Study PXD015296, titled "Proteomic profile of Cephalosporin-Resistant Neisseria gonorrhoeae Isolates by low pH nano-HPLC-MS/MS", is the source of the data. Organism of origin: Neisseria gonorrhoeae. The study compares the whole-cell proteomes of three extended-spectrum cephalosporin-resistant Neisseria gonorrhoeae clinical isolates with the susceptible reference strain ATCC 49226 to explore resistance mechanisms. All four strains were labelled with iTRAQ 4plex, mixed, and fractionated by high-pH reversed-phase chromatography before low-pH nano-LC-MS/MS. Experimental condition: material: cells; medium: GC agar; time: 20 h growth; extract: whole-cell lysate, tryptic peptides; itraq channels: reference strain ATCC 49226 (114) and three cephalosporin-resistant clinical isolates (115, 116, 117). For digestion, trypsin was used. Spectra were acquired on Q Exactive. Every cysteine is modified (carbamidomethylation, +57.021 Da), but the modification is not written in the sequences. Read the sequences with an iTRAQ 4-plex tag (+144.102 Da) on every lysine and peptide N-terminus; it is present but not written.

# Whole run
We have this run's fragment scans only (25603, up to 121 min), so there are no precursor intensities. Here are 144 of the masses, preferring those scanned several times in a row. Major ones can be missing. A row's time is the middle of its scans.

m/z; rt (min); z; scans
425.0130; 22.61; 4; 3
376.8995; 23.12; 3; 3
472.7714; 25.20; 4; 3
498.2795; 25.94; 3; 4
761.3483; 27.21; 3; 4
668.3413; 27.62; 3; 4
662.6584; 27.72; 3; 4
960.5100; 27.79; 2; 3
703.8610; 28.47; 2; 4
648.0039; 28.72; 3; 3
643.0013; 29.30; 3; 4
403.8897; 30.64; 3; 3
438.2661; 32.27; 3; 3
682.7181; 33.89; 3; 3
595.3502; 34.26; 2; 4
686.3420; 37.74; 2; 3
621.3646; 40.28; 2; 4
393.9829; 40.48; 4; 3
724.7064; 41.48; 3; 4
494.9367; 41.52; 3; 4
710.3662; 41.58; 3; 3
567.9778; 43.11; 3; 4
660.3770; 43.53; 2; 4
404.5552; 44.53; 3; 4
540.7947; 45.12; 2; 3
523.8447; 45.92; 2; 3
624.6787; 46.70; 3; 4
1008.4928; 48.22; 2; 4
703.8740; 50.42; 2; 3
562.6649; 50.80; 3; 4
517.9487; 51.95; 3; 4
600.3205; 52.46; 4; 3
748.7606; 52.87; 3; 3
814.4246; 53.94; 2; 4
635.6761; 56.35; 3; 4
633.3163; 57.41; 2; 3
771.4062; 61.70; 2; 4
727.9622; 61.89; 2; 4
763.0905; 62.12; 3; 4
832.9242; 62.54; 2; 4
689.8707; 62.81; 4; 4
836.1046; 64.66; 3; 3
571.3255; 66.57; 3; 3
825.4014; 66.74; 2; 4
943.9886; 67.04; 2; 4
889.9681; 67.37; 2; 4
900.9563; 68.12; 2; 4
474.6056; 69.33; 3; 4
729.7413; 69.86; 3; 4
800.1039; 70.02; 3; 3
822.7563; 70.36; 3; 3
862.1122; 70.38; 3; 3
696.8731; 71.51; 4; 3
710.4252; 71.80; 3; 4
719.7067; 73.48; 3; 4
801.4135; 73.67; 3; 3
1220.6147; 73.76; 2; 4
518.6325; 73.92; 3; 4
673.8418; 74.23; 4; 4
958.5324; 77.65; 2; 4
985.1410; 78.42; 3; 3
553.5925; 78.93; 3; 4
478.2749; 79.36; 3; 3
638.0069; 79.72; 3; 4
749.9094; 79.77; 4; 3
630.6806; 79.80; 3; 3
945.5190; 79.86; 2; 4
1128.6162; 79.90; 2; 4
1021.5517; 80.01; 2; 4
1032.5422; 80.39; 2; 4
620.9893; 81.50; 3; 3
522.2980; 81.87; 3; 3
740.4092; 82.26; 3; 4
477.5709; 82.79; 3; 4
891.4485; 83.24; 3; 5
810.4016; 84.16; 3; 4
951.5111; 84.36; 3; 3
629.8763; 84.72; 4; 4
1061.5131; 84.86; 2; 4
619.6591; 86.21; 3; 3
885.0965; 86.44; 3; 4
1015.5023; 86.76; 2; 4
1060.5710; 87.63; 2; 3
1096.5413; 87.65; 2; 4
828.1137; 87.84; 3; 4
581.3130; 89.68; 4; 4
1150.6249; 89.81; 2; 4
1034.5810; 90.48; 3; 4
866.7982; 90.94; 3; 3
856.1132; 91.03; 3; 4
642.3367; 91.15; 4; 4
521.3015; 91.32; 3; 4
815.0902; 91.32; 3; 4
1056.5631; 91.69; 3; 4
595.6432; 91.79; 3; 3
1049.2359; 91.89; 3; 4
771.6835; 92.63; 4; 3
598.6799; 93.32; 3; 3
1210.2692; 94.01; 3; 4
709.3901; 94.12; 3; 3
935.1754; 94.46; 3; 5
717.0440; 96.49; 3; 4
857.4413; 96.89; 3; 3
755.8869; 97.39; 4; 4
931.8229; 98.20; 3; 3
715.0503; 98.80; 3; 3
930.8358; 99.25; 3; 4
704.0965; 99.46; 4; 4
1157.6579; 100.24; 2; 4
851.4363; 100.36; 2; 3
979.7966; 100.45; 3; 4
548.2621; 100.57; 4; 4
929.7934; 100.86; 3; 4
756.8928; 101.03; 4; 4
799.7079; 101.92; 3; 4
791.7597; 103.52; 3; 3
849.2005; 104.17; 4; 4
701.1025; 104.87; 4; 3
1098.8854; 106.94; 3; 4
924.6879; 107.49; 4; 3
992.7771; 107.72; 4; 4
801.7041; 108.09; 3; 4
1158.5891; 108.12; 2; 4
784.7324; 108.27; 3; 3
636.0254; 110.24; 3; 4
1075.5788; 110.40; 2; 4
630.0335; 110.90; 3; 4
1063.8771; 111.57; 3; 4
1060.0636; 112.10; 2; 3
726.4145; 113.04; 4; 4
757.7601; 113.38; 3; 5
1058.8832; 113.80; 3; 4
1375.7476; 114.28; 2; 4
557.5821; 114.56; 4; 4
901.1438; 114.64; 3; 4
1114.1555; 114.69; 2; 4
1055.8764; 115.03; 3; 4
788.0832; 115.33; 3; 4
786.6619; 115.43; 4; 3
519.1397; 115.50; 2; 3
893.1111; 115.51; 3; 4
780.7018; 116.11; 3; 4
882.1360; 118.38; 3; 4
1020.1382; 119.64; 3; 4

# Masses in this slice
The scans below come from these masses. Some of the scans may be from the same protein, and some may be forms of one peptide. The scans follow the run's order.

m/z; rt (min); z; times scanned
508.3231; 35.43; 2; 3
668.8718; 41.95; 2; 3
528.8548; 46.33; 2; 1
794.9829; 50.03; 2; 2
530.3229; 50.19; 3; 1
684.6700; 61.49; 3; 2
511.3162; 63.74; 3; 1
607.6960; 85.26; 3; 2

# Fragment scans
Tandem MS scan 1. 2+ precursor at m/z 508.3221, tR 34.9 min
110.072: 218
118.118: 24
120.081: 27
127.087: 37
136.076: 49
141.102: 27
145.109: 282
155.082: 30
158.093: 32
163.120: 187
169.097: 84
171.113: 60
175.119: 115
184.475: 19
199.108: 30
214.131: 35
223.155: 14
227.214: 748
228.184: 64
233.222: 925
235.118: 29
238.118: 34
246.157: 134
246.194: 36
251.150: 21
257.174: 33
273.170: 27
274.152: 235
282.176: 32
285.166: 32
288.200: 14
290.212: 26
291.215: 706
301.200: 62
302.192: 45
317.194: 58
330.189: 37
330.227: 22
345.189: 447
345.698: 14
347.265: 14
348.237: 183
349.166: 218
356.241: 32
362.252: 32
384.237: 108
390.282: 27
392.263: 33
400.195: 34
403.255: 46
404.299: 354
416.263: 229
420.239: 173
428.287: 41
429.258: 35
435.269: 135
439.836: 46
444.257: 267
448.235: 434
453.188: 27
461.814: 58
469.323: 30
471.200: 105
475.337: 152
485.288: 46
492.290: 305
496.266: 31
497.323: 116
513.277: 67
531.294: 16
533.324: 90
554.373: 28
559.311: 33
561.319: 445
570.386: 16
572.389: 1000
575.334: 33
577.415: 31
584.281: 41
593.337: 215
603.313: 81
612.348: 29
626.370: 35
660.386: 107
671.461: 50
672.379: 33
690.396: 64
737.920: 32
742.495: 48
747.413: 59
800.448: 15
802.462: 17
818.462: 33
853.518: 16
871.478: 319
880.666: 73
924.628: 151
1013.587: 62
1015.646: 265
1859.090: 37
Fragment annotation:
m/z 291.215: y1+
m/z 404.299: y2+
m/z 475.337: y3+
m/z 572.389: y4+
m/z 671.461: y5+
m/z 742.495: y6+
m/z 274.152: b1+
m/z 345.189: b2+
m/z 444.257: b3+
m/z 612.348: b5+
m/z 246.157: a1+
m/z 317.194: a2+
m/z 416.263: a3+
m/z 1015.646: parent+
m/z 145.109: intact tag
Top hit: EAVPALK - 99%
Source protein: DUF1543 domain-containing protein (E8M63_04750, A0A1D3FLE3)

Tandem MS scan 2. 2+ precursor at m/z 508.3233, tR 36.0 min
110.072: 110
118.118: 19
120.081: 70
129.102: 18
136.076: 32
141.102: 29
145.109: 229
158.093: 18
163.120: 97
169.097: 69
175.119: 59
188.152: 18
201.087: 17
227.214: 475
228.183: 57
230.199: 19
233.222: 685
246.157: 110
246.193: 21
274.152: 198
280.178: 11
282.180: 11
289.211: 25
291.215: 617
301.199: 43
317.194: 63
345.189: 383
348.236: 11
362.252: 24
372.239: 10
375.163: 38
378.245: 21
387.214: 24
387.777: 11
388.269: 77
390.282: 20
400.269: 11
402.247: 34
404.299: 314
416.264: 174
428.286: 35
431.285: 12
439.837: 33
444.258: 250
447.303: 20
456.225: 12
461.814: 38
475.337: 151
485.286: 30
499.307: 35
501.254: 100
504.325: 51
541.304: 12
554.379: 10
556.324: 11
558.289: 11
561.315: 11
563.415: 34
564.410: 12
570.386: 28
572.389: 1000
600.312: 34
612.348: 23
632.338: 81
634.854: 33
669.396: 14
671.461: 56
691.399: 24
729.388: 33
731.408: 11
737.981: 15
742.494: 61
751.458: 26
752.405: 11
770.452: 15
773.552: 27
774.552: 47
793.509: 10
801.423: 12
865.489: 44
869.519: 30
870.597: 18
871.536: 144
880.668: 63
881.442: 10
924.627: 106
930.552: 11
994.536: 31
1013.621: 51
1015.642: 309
Same precursor as scan 1. Shared peaks include that scan's b3+, b5+, y1+, y2+, y3+, y4+, y5+ and y6+.
Fragment annotation:
m/z 291.215: y1+
m/z 404.299: y2+
m/z 475.337: y3+
m/z 572.389: y4+
m/z 671.461: y5+
m/z 742.494: y6+
m/z 274.152: b1+
m/z 345.189: b2+
m/z 444.258: b3+
m/z 612.348: b5+
m/z 554.379: y4-H2O+
m/z 246.157: a1+
m/z 317.194: a2+
m/z 416.264: a3+
m/z 1015.642: parent+
m/z 141.102: int(PA-CO)
m/z 169.097: int(PA)
m/z 282.180: int(PAL)
m/z 145.109: intact tag
Top hit: EAVPALK - 99%
Source protein: DUF1543 domain-containing protein (E8M63_04750, A0A1D3FLE3)

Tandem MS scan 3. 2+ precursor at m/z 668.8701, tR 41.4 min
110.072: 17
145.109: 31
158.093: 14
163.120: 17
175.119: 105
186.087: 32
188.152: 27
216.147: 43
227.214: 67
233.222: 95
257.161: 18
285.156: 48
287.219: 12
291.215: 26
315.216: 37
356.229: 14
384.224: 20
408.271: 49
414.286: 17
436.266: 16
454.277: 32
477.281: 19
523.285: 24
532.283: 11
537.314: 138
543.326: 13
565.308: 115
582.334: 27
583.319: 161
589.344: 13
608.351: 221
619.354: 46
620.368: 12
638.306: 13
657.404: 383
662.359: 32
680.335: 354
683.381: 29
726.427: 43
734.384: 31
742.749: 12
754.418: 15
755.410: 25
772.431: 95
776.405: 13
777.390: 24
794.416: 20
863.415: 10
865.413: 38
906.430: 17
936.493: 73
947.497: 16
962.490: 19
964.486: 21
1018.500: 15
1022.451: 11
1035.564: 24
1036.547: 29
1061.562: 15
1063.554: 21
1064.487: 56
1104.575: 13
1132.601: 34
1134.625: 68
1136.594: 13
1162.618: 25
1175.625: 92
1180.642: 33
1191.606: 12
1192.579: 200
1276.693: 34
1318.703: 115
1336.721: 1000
Fragment annotation: none made
Top hit: unknown

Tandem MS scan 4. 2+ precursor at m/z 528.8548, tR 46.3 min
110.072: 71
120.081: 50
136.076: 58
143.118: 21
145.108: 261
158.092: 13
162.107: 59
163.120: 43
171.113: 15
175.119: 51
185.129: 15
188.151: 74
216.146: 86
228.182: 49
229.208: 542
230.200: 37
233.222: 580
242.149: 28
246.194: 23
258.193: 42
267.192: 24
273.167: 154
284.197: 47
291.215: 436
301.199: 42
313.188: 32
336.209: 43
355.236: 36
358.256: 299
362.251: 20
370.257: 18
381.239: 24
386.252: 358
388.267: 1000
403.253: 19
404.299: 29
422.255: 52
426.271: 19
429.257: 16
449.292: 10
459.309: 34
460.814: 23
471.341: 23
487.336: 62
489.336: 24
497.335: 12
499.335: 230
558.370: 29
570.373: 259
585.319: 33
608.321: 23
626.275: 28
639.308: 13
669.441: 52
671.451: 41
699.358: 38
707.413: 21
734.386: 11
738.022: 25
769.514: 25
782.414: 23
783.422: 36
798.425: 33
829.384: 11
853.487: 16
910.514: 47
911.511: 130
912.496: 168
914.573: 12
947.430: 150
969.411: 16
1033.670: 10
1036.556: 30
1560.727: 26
Fragment annotation:
m/z 291.215: y1+
m/z 388.267: y2+
m/z 487.336: y3+
m/z 558.370: y4+
m/z 671.451: y5+
m/z 216.146: b1+
m/z 273.167: b2+
m/z 386.252: b3+
m/z 499.335: b4+
m/z 570.373: b5+
m/z 669.441: b6+
m/z 370.257: y2-H2O+
m/z 188.151: a1+
m/z 358.256: a3+
m/z 471.341: a4+
m/z 143.118: int(GI-CO)
m/z 171.113: int(GI)
m/z 185.129: int(LA)
m/z 284.197: int(GIL)
m/z 355.236: int(GILA)
m/z 145.108: intact tag
Top hit: AGILAVPK - 99%
Source protein: Amino acid ABC transporter permease (E8M63_05475, A0AAX2TR95)

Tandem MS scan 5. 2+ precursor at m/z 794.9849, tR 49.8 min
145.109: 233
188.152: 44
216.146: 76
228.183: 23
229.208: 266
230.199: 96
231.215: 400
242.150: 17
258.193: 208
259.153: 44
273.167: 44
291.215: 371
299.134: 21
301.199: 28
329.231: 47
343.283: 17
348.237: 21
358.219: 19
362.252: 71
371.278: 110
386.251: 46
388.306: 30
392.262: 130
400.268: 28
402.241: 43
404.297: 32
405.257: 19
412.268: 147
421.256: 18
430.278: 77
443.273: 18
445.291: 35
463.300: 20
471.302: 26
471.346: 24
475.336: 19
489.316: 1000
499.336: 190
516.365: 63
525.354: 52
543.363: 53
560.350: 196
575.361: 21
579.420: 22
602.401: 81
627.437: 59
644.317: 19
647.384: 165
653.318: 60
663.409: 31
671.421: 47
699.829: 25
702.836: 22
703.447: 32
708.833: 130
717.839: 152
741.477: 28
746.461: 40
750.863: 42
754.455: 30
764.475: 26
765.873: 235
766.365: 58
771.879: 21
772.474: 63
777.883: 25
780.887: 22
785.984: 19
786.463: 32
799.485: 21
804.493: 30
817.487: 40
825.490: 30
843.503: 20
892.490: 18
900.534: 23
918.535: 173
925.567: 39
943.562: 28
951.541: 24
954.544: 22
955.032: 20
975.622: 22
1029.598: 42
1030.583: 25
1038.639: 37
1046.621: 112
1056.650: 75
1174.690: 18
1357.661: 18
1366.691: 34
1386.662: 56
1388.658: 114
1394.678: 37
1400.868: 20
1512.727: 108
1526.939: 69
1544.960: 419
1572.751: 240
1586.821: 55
Fragment annotation:
m/z 291.215: y1+
m/z 362.252: y2+
m/z 463.300: y3+
m/z 560.350: y4+
m/z 647.384: y5+
m/z 817.487: y7+
m/z 918.535: y8+
m/z 216.146: b1+
m/z 329.231: b2+
m/z 430.278: b3+
m/z 543.363: b4+
m/z 671.421: b5+
m/z 772.474: b6+
m/z 843.503: b7+
m/z 1029.598: b9+
m/z 445.291: y3-H2O+
m/z 799.485: y7-H2O+
m/z 900.534: y8-H2O+
m/z 412.268: b3-H2O+
m/z 525.354: b4-H2O+
m/z 754.455: b6-H2O+
m/z 825.490: b7-H2O+
m/z 188.152: a1+
m/z 786.463: parent-NH3++
m/z 145.109: intact tag
Top hit: ALTIQTAVSPTAK - 90%
Source protein: 3,4-dihydroxy-2-butanone 4-phosphate synthase (ribB, A0AB74EF30)

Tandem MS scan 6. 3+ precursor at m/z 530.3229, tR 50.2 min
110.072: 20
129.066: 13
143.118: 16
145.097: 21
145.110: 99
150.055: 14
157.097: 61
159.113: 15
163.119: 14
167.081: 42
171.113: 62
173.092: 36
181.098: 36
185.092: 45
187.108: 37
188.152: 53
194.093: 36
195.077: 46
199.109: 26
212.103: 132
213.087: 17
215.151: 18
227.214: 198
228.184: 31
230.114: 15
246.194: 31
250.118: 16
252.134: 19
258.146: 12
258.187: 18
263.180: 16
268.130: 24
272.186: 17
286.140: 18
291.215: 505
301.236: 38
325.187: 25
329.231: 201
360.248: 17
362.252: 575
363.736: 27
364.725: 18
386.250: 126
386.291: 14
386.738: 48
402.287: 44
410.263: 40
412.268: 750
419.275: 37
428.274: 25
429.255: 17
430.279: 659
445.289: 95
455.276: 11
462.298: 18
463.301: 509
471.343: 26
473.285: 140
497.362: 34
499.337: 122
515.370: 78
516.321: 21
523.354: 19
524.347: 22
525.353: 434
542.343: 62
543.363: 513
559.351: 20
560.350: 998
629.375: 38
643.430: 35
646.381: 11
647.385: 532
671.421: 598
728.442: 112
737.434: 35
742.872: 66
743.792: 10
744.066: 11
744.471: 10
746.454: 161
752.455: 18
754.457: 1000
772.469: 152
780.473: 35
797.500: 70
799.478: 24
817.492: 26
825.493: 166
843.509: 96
The same neutral mass as scan 5, in a different charge state and at about the same time. The peaks in common include that scan's b6+, b7+, y1+, y2+, y3+, y4+, y5+ and y7+.
Fragment annotation:
m/z 291.215: y1+
m/z 362.252: y2+
m/z 463.301: y3+
m/z 560.350: y4+
m/z 647.385: y5+
m/z 746.454: y6+
m/z 817.492: y7+
m/z 329.231: b2+
m/z 430.279: b3+
m/z 543.363: b4+
m/z 671.421: b5+
m/z 772.469: b6+
m/z 843.509: b7+
m/z 445.289: y3-H2O+
m/z 542.343: y4-H2O+
m/z 629.375: y5-H2O+
m/z 728.442: y6-H2O+
m/z 364.725: y6-H2O++
m/z 799.478: y7-H2O+
m/z 412.268: b3-H2O+
m/z 525.353: b4-H2O+
m/z 754.457: b6-H2O+
m/z 825.493: b7-H2O+
m/z 188.152: a1+
m/z 301.236: a2+
m/z 402.287: a3+
m/z 515.370: a4+
m/z 643.430: a5+
m/z 744.471: a6+
m/z 143.118: int(AV-CO)
m/z 145.097: int(TA-CO)
m/z 157.097: int(SP-CO)
m/z 159.113: int(VS-CO)
m/z 167.081: int(SP-H2O)
m/z 171.113: int(AV)
m/z 173.092: int(TA)
m/z 181.098: int(PT-H2O)
m/z 185.092: int(SP)
m/z 187.108: int(VS)
m/z 199.109: int(PT)
m/z 212.103: int(QT-H2O)
m/z 230.114: int(QT)
m/z 258.146: int(AVS)
m/z 268.130: int(SPT-H2O)
m/z 286.140: int(SPT)
m/z 145.110: intact tag
Top hit: ALTIQTAVSPTAK - 99%
Source protein: 3,4-dihydroxy-2-butanone 4-phosphate synthase (ribB, A0AB74EF30)

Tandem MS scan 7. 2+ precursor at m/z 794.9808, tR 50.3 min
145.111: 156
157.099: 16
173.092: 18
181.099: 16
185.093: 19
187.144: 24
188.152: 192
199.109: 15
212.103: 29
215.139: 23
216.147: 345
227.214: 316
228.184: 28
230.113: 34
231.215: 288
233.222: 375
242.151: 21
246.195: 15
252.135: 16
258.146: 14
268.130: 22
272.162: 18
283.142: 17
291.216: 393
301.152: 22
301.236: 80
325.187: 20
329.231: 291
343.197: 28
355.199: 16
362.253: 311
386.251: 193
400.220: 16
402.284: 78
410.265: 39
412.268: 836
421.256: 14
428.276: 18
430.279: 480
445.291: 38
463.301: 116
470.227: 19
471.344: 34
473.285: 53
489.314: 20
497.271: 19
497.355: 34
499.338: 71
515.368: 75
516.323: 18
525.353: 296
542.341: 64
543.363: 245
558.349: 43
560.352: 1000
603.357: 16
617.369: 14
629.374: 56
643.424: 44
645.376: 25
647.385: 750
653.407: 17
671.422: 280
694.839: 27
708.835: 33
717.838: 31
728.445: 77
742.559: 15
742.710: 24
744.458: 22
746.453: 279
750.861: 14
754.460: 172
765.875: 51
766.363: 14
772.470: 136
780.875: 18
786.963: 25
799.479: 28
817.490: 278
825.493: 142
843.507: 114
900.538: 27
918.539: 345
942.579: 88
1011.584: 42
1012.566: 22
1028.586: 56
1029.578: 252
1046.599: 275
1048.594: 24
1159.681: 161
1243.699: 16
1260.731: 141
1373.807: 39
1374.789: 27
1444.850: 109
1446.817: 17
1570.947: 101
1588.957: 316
The same neutral mass as scan 6, in a different charge state and at about the same time. The peaks in common include scan 6's b7+, y1+, y2+, y3+, y4+, y5+, y6+ and y7+.
Fragment annotation:
m/z 291.216: y1+
m/z 362.253: y2+
m/z 463.301: y3+
m/z 560.352: y4+
m/z 647.385: y5+
m/z 746.453: y6+
m/z 817.490: y7+
m/z 918.539: y8+
m/z 1046.599: y9+
m/z 1159.681: y10+
m/z 1260.731: y11+
m/z 1373.807: y12+
m/z 216.147: b1+
m/z 329.231: b2+
m/z 430.279: b3+
m/z 543.363: b4+
m/z 671.422: b5+
m/z 772.470: b6+
m/z 843.507: b7+
m/z 942.579: b8+
m/z 445.291: y3-H2O+
m/z 542.341: y4-H2O+
m/z 629.374: y5-H2O+
m/z 728.445: y6-H2O+
m/z 799.479: y7-H2O+
m/z 1028.586: y9-H2O+
m/z 1029.578: y9-NH3+
m/z 1243.699: y11-NH3+
m/z 412.268: b3-H2O+
m/z 525.353: b4-H2O+
m/z 653.407: b5-H2O+
m/z 754.460: b6-H2O+
m/z 825.493: b7-H2O+
m/z 188.152: a1+
m/z 301.236: a2+
m/z 402.284: a3+
m/z 515.368: a4+
m/z 643.424: a5+
m/z 1588.957: parent+
m/z 157.099: int(SP-CO)
m/z 173.092: int(TA)
m/z 181.099: int(PT-H2O)
m/z 185.093: int(SP)
m/z 187.144: int(LT-CO)
m/z 199.109: int(PT)
m/z 212.103: int(QT-H2O)
m/z 215.139: int(LT)
m/z 230.113: int(QT)
m/z 242.151: int(IQ)
m/z 258.146: int(AVS)
m/z 272.162: int(TAV)
m/z 283.142: int(QTA-H2O)
m/z 301.152: int(QTA)
m/z 325.187: int(TIQ-H2O)
m/z 343.197: int(TIQ)
m/z 355.199: int(AVSP)
m/z 400.220: int(QTAV)
m/z 145.111: intact tag
Top hit: ALTIQTAVSPTAK - 99%
Source protein: 3,4-dihydroxy-2-butanone 4-phosphate synthase (ribB, A0AB74EF30)

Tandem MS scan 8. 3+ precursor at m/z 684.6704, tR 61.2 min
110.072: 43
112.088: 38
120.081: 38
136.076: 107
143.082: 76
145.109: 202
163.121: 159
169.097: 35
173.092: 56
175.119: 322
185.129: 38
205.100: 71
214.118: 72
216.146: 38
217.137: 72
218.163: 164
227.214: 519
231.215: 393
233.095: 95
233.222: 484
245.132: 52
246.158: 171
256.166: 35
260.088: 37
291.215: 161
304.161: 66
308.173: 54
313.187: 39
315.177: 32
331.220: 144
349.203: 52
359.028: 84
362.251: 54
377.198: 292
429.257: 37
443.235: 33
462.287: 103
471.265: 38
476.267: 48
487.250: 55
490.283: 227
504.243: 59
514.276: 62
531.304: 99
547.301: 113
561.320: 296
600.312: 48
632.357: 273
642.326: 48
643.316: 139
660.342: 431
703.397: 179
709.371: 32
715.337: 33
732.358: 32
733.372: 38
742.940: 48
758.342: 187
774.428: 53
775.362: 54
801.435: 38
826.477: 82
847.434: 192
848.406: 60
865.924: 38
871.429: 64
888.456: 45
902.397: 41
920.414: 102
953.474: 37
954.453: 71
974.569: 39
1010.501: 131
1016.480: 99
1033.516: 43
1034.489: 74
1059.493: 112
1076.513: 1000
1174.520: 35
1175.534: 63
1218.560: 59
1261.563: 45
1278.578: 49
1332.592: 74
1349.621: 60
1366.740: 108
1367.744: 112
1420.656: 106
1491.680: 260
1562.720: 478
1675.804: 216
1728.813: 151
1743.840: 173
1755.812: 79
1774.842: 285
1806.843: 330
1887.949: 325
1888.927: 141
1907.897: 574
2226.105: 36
Fragment annotation:
m/z 175.119: y1+
m/z 331.220: y2+
m/z 531.304: y4+
m/z 660.342: y5+
m/z 775.362: y6+
m/z 888.456: y7+
m/z 1076.513: y9+
m/z 1278.578: y11+
m/z 1349.621: y12+
m/z 1420.656: y13+
m/z 1491.680: y14+
m/z 1562.720: y15+
m/z 1675.804: y16+
m/z 1806.843: y17+
m/z 246.158: b1+
m/z 377.198: b2+
m/z 490.283: b3+
m/z 561.320: b4+
m/z 632.357: b5+
m/z 703.397: b6+
m/z 774.428: b7+
m/z 1033.516: b10+
m/z 443.235: y3-NH3+
m/z 514.276: y4-NH3+
m/z 642.326: y5-H2O+
m/z 643.316: y5-NH3+
m/z 758.342: y6-NH3+
m/z 871.429: y7-NH3+
m/z 1059.493: y9-NH3+
m/z 1174.520: y10-NH3+
m/z 1261.563: y11-NH3+
m/z 1332.592: y12-NH3+
m/z 218.163: a1+
m/z 349.203: a2+
m/z 462.287: a3+
m/z 143.082: int(AA)
m/z 185.129: int(IA)
m/z 214.118: int(AAA)
m/z 217.137: int(MI-CO)
m/z 245.132: int(MI)
m/z 256.166: int(IAA)
m/z 260.088: int(SDG)
m/z 112.088: imm. R-NH3
m/z 145.109: intact tag
Top hit: TMIAAAASDGMIDEAERR - 99%
Source protein: Tellurite resistance TerB family protein (E8M63_07560, A0AAQ1IQE1)

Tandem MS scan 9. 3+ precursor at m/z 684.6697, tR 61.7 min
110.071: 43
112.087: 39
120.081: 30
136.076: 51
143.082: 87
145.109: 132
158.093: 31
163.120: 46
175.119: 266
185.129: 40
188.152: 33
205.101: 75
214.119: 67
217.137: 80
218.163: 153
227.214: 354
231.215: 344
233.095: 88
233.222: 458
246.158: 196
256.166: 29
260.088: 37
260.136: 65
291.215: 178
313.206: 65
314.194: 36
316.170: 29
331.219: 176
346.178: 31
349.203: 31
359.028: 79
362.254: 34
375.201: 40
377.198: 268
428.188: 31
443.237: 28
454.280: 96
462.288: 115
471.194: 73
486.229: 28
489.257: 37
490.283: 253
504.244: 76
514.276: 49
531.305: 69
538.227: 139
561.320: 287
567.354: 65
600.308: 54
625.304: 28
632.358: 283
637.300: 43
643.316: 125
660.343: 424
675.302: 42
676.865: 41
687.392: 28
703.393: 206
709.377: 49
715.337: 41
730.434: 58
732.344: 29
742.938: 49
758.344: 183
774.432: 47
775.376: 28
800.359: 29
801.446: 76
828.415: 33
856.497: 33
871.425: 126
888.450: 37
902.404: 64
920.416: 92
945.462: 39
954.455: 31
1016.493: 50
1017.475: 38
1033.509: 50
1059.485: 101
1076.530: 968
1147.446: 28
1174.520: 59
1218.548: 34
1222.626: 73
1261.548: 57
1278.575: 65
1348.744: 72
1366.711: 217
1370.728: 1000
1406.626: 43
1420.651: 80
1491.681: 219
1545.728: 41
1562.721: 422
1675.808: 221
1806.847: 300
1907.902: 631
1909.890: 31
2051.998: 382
The same precursor as scan 8. The peaks in common include scan 8's y6+, y7+, y11+, y13+, y14+, y15+, y16+ and y17+.
Fragment annotation:
m/z 175.119: y1+
m/z 331.219: y2+
m/z 531.305: y4+
m/z 660.343: y5+
m/z 775.376: y6+
m/z 888.450: y7+
m/z 1278.575: y11+
m/z 1420.651: y13+
m/z 1491.681: y14+
m/z 1562.721: y15+
m/z 1675.808: y16+
m/z 1806.847: y17+
m/z 246.158: b1+
m/z 377.198: b2+
m/z 490.283: b3+
m/z 561.320: b4+
m/z 632.358: b5+
m/z 703.393: b6+
m/z 774.432: b7+
m/z 1033.509: b10+
m/z 158.093: y1-NH3+
m/z 314.194: y2-NH3+
m/z 443.237: y3-NH3+
m/z 514.276: y4-NH3+
m/z 643.316: y5-NH3+
m/z 758.344: y6-NH3+
m/z 871.425: y7-NH3+
m/z 1059.485: y9-NH3+
m/z 1174.520: y10-NH3+
m/z 1261.548: y11-NH3+
m/z 218.163: a1+
m/z 349.203: a2+
m/z 462.288: a3+
m/z 2051.998: parent+
m/z 143.082: int(AA)
m/z 185.129: int(IA)
m/z 214.119: int(AAA)
m/z 256.166: int(IAA)
m/z 260.088: int(SDG)
m/z 316.170: int(MIA)
m/z 486.229: int(EAER)
m/z 112.087: imm. R-NH3
m/z 145.109: intact tag
Top hit: TMIAAAASDGMIDEAERR - 99%
Source protein: Tellurite resistance TerB family protein (E8M63_07560, A0AAQ1IQE1)

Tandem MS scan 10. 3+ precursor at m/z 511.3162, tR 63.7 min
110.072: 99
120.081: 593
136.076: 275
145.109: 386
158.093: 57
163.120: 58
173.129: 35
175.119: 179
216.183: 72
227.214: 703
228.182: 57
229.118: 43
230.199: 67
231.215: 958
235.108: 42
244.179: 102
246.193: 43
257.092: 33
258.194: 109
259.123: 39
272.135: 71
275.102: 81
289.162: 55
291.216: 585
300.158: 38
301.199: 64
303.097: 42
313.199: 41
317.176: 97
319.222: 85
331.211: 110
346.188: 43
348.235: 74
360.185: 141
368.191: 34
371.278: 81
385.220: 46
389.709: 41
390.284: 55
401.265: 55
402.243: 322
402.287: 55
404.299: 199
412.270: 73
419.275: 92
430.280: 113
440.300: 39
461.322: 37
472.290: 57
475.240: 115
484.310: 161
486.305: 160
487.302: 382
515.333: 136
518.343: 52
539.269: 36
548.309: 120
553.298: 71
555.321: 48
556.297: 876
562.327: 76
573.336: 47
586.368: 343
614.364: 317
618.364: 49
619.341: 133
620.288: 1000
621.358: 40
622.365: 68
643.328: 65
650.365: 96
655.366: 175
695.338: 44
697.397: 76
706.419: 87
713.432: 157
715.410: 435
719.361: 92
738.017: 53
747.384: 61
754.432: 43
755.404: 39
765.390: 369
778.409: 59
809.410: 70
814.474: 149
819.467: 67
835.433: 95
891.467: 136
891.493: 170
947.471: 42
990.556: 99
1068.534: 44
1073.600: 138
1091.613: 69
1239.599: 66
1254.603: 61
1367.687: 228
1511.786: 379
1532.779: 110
Fragment annotation:
m/z 291.216: y1+
m/z 419.275: y2+
m/z 518.343: y3+
m/z 706.419: y5+
m/z 258.194: b1+
m/z 371.278: b2+
m/z 486.305: b3+
m/z 614.364: b4+
m/z 713.432: b5+
m/z 401.265: y2-H2O+
m/z 230.199: a1+
m/z 586.368: a4+
m/z 145.109: intact tag
Top hit: LLN[+0.9840]QVLSTVQK - 90%
Source protein: Tellurite resistance TerB family protein (E8M63_07560, A0AAQ1IQE1)

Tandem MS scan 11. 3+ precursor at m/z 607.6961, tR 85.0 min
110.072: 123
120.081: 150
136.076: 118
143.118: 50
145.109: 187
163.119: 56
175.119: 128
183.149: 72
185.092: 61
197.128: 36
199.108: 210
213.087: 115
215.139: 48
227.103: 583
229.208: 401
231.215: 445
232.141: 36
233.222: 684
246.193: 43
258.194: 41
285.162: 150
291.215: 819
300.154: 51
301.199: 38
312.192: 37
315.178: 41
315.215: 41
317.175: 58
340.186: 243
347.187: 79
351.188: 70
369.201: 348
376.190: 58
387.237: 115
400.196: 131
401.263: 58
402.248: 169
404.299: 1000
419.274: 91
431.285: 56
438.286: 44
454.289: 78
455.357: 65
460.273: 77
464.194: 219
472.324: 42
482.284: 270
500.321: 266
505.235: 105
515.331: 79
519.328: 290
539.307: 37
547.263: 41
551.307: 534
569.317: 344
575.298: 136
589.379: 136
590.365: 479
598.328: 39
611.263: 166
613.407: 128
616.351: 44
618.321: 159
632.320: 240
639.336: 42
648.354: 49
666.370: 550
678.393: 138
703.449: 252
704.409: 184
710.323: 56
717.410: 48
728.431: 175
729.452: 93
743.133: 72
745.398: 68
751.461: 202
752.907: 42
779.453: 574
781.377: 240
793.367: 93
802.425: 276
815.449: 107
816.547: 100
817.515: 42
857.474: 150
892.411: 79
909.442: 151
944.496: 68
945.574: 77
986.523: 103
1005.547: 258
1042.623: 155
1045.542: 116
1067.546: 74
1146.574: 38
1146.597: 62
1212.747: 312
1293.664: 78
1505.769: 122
Fragment annotation:
m/z 291.215: y1+
m/z 404.299: y2+
m/z 519.328: y3+
m/z 590.365: y4+
m/z 703.449: y5+
m/z 945.574: y7+
m/z 1042.623: y8+
m/z 232.141: b1+
m/z 369.201: b2+
m/z 482.284: b3+
m/z 569.317: b4+
m/z 285.162: b4++
m/z 666.370: b5+
m/z 779.453: b6+
m/z 1005.547: b8+
m/z 351.188: b2-H2O+
m/z 551.307: b4-H2O+
m/z 648.354: b5-H2O+
m/z 454.289: a3+
m/z 751.461: a6+
m/z 300.154: int(LAD)
m/z 340.186: int(IPE)
m/z 639.336: int(PEILAD)
m/z 110.072: imm. H
m/z 145.109: intact tag
Top hit: SHISPIPEILADIK - 99%
Source protein: 3,4-dihydroxy-2-butanone 4-phosphate synthase (ribB, A0AB74EF30)
Looks chimeric with: AMLDGLGIQYIENSR (3+, m/z 608.65): y1+ 175.119, b2+ 347.187, b3+ 460.273, y4+ 505.235, b4+ 575.298, y5+ 618.321, b5+ 632.320, b7+ 802.425, y7+ 909.442

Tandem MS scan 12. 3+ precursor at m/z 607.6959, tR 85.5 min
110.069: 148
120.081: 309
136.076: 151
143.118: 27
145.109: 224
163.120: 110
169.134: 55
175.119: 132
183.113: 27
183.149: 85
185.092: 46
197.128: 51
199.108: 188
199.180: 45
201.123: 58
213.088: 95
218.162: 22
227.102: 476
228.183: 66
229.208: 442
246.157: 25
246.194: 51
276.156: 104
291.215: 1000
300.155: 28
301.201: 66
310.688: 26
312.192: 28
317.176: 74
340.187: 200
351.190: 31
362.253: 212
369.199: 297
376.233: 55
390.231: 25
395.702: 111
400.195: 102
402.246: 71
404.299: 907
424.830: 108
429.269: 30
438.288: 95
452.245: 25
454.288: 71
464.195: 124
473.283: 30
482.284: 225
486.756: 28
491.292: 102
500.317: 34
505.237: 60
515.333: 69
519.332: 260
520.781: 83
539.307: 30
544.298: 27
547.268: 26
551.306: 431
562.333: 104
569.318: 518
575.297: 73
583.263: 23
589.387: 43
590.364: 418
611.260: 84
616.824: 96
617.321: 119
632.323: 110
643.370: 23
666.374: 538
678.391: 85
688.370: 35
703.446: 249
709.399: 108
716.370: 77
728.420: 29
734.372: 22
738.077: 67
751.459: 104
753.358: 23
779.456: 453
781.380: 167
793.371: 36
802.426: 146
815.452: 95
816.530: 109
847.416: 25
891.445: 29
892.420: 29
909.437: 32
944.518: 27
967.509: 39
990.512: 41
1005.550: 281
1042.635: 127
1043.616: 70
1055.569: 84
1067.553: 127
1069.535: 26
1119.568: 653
Same precursor as scan 11. Recurring here: scan 11's b6+, b8+, y1+, y2+, y3+, y4+, y5+ and y8+.
Fragment annotation:
m/z 291.215: y1+
m/z 404.299: y2+
m/z 519.332: y3+
m/z 590.364: y4+
m/z 703.446: y5+
m/z 816.530: y6+
m/z 473.283: y7++
m/z 1042.635: y8+
m/z 369.199: b2+
m/z 482.284: b3+
m/z 569.318: b4+
m/z 666.374: b5+
m/z 779.456: b6+
m/z 390.231: b6++
m/z 1005.550: b8+
m/z 709.399: b12++
m/z 351.190: b2-H2O+
m/z 551.306: b4-H2O+
m/z 276.156: b4-H2O++
m/z 454.288: a3+
m/z 751.459: a6+
m/z 183.113: int(IS-H2O)
m/z 185.092: int(SP)
m/z 199.108: int(PE-CO)
m/z 201.123: int(IS)
m/z 227.102: int(PE)
m/z 300.155: int(LAD)
m/z 340.187: int(IPE)
m/z 110.069: imm. H
m/z 145.109: intact tag
Top hit: SHISPIPEILADIK - 99%
Source protein: 3,4-dihydroxy-2-butanone 4-phosphate synthase (ribB, A0AB74EF30)
Looks chimeric with: AMLDGLGIQYIENSR (3+, m/z 608.65): y1+ 175.119, y4+ 505.237, b4+ 575.297, b5+ 632.323, b7+ 802.426

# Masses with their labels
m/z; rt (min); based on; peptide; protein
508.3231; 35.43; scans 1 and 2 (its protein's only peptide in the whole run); EAVPALK; DUF1543 domain-containing protein (A0A1D3FLE3) (rests on one peptide)
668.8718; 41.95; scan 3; unknown; -
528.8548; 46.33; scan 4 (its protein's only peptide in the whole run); AGILAVPK; Amino acid ABC transporter permease (A0AAX2TR95) (rests on one peptide)
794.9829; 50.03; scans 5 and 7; ALTIQTAVSPTAK; ribB
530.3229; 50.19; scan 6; ALTIQTAVSPTAK; ribB
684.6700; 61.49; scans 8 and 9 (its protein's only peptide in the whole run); TMIAAAASDGMIDEAERR; Tellurite resistance TerB family protein (A0AAQ1IQE1) (rests on one peptide)
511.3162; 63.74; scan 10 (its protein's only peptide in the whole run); LLN[+0.9840]QVLSTVQK; Tellurite resistance TerB family protein (A0AAQ1IQE1) (rests on one peptide)
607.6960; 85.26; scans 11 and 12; SHISPIPEILADIK; ribB

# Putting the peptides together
- Scans 5, 6, 7, 11 and 12: 2 peptides of 3,4-dihydroxy-2-butanone 4-phosphate synthase (ribB, A0AB74EF30). These scans cover residues 84-97 and 188-200 of its 445 residues.
- Scans 8, 9 and 10: 2 peptides of Tellurite resistance TerB family protein (E8M63_07560, A0AAQ1IQE1). These scans cover residues 6-16 and 102-119 of its 204 residues.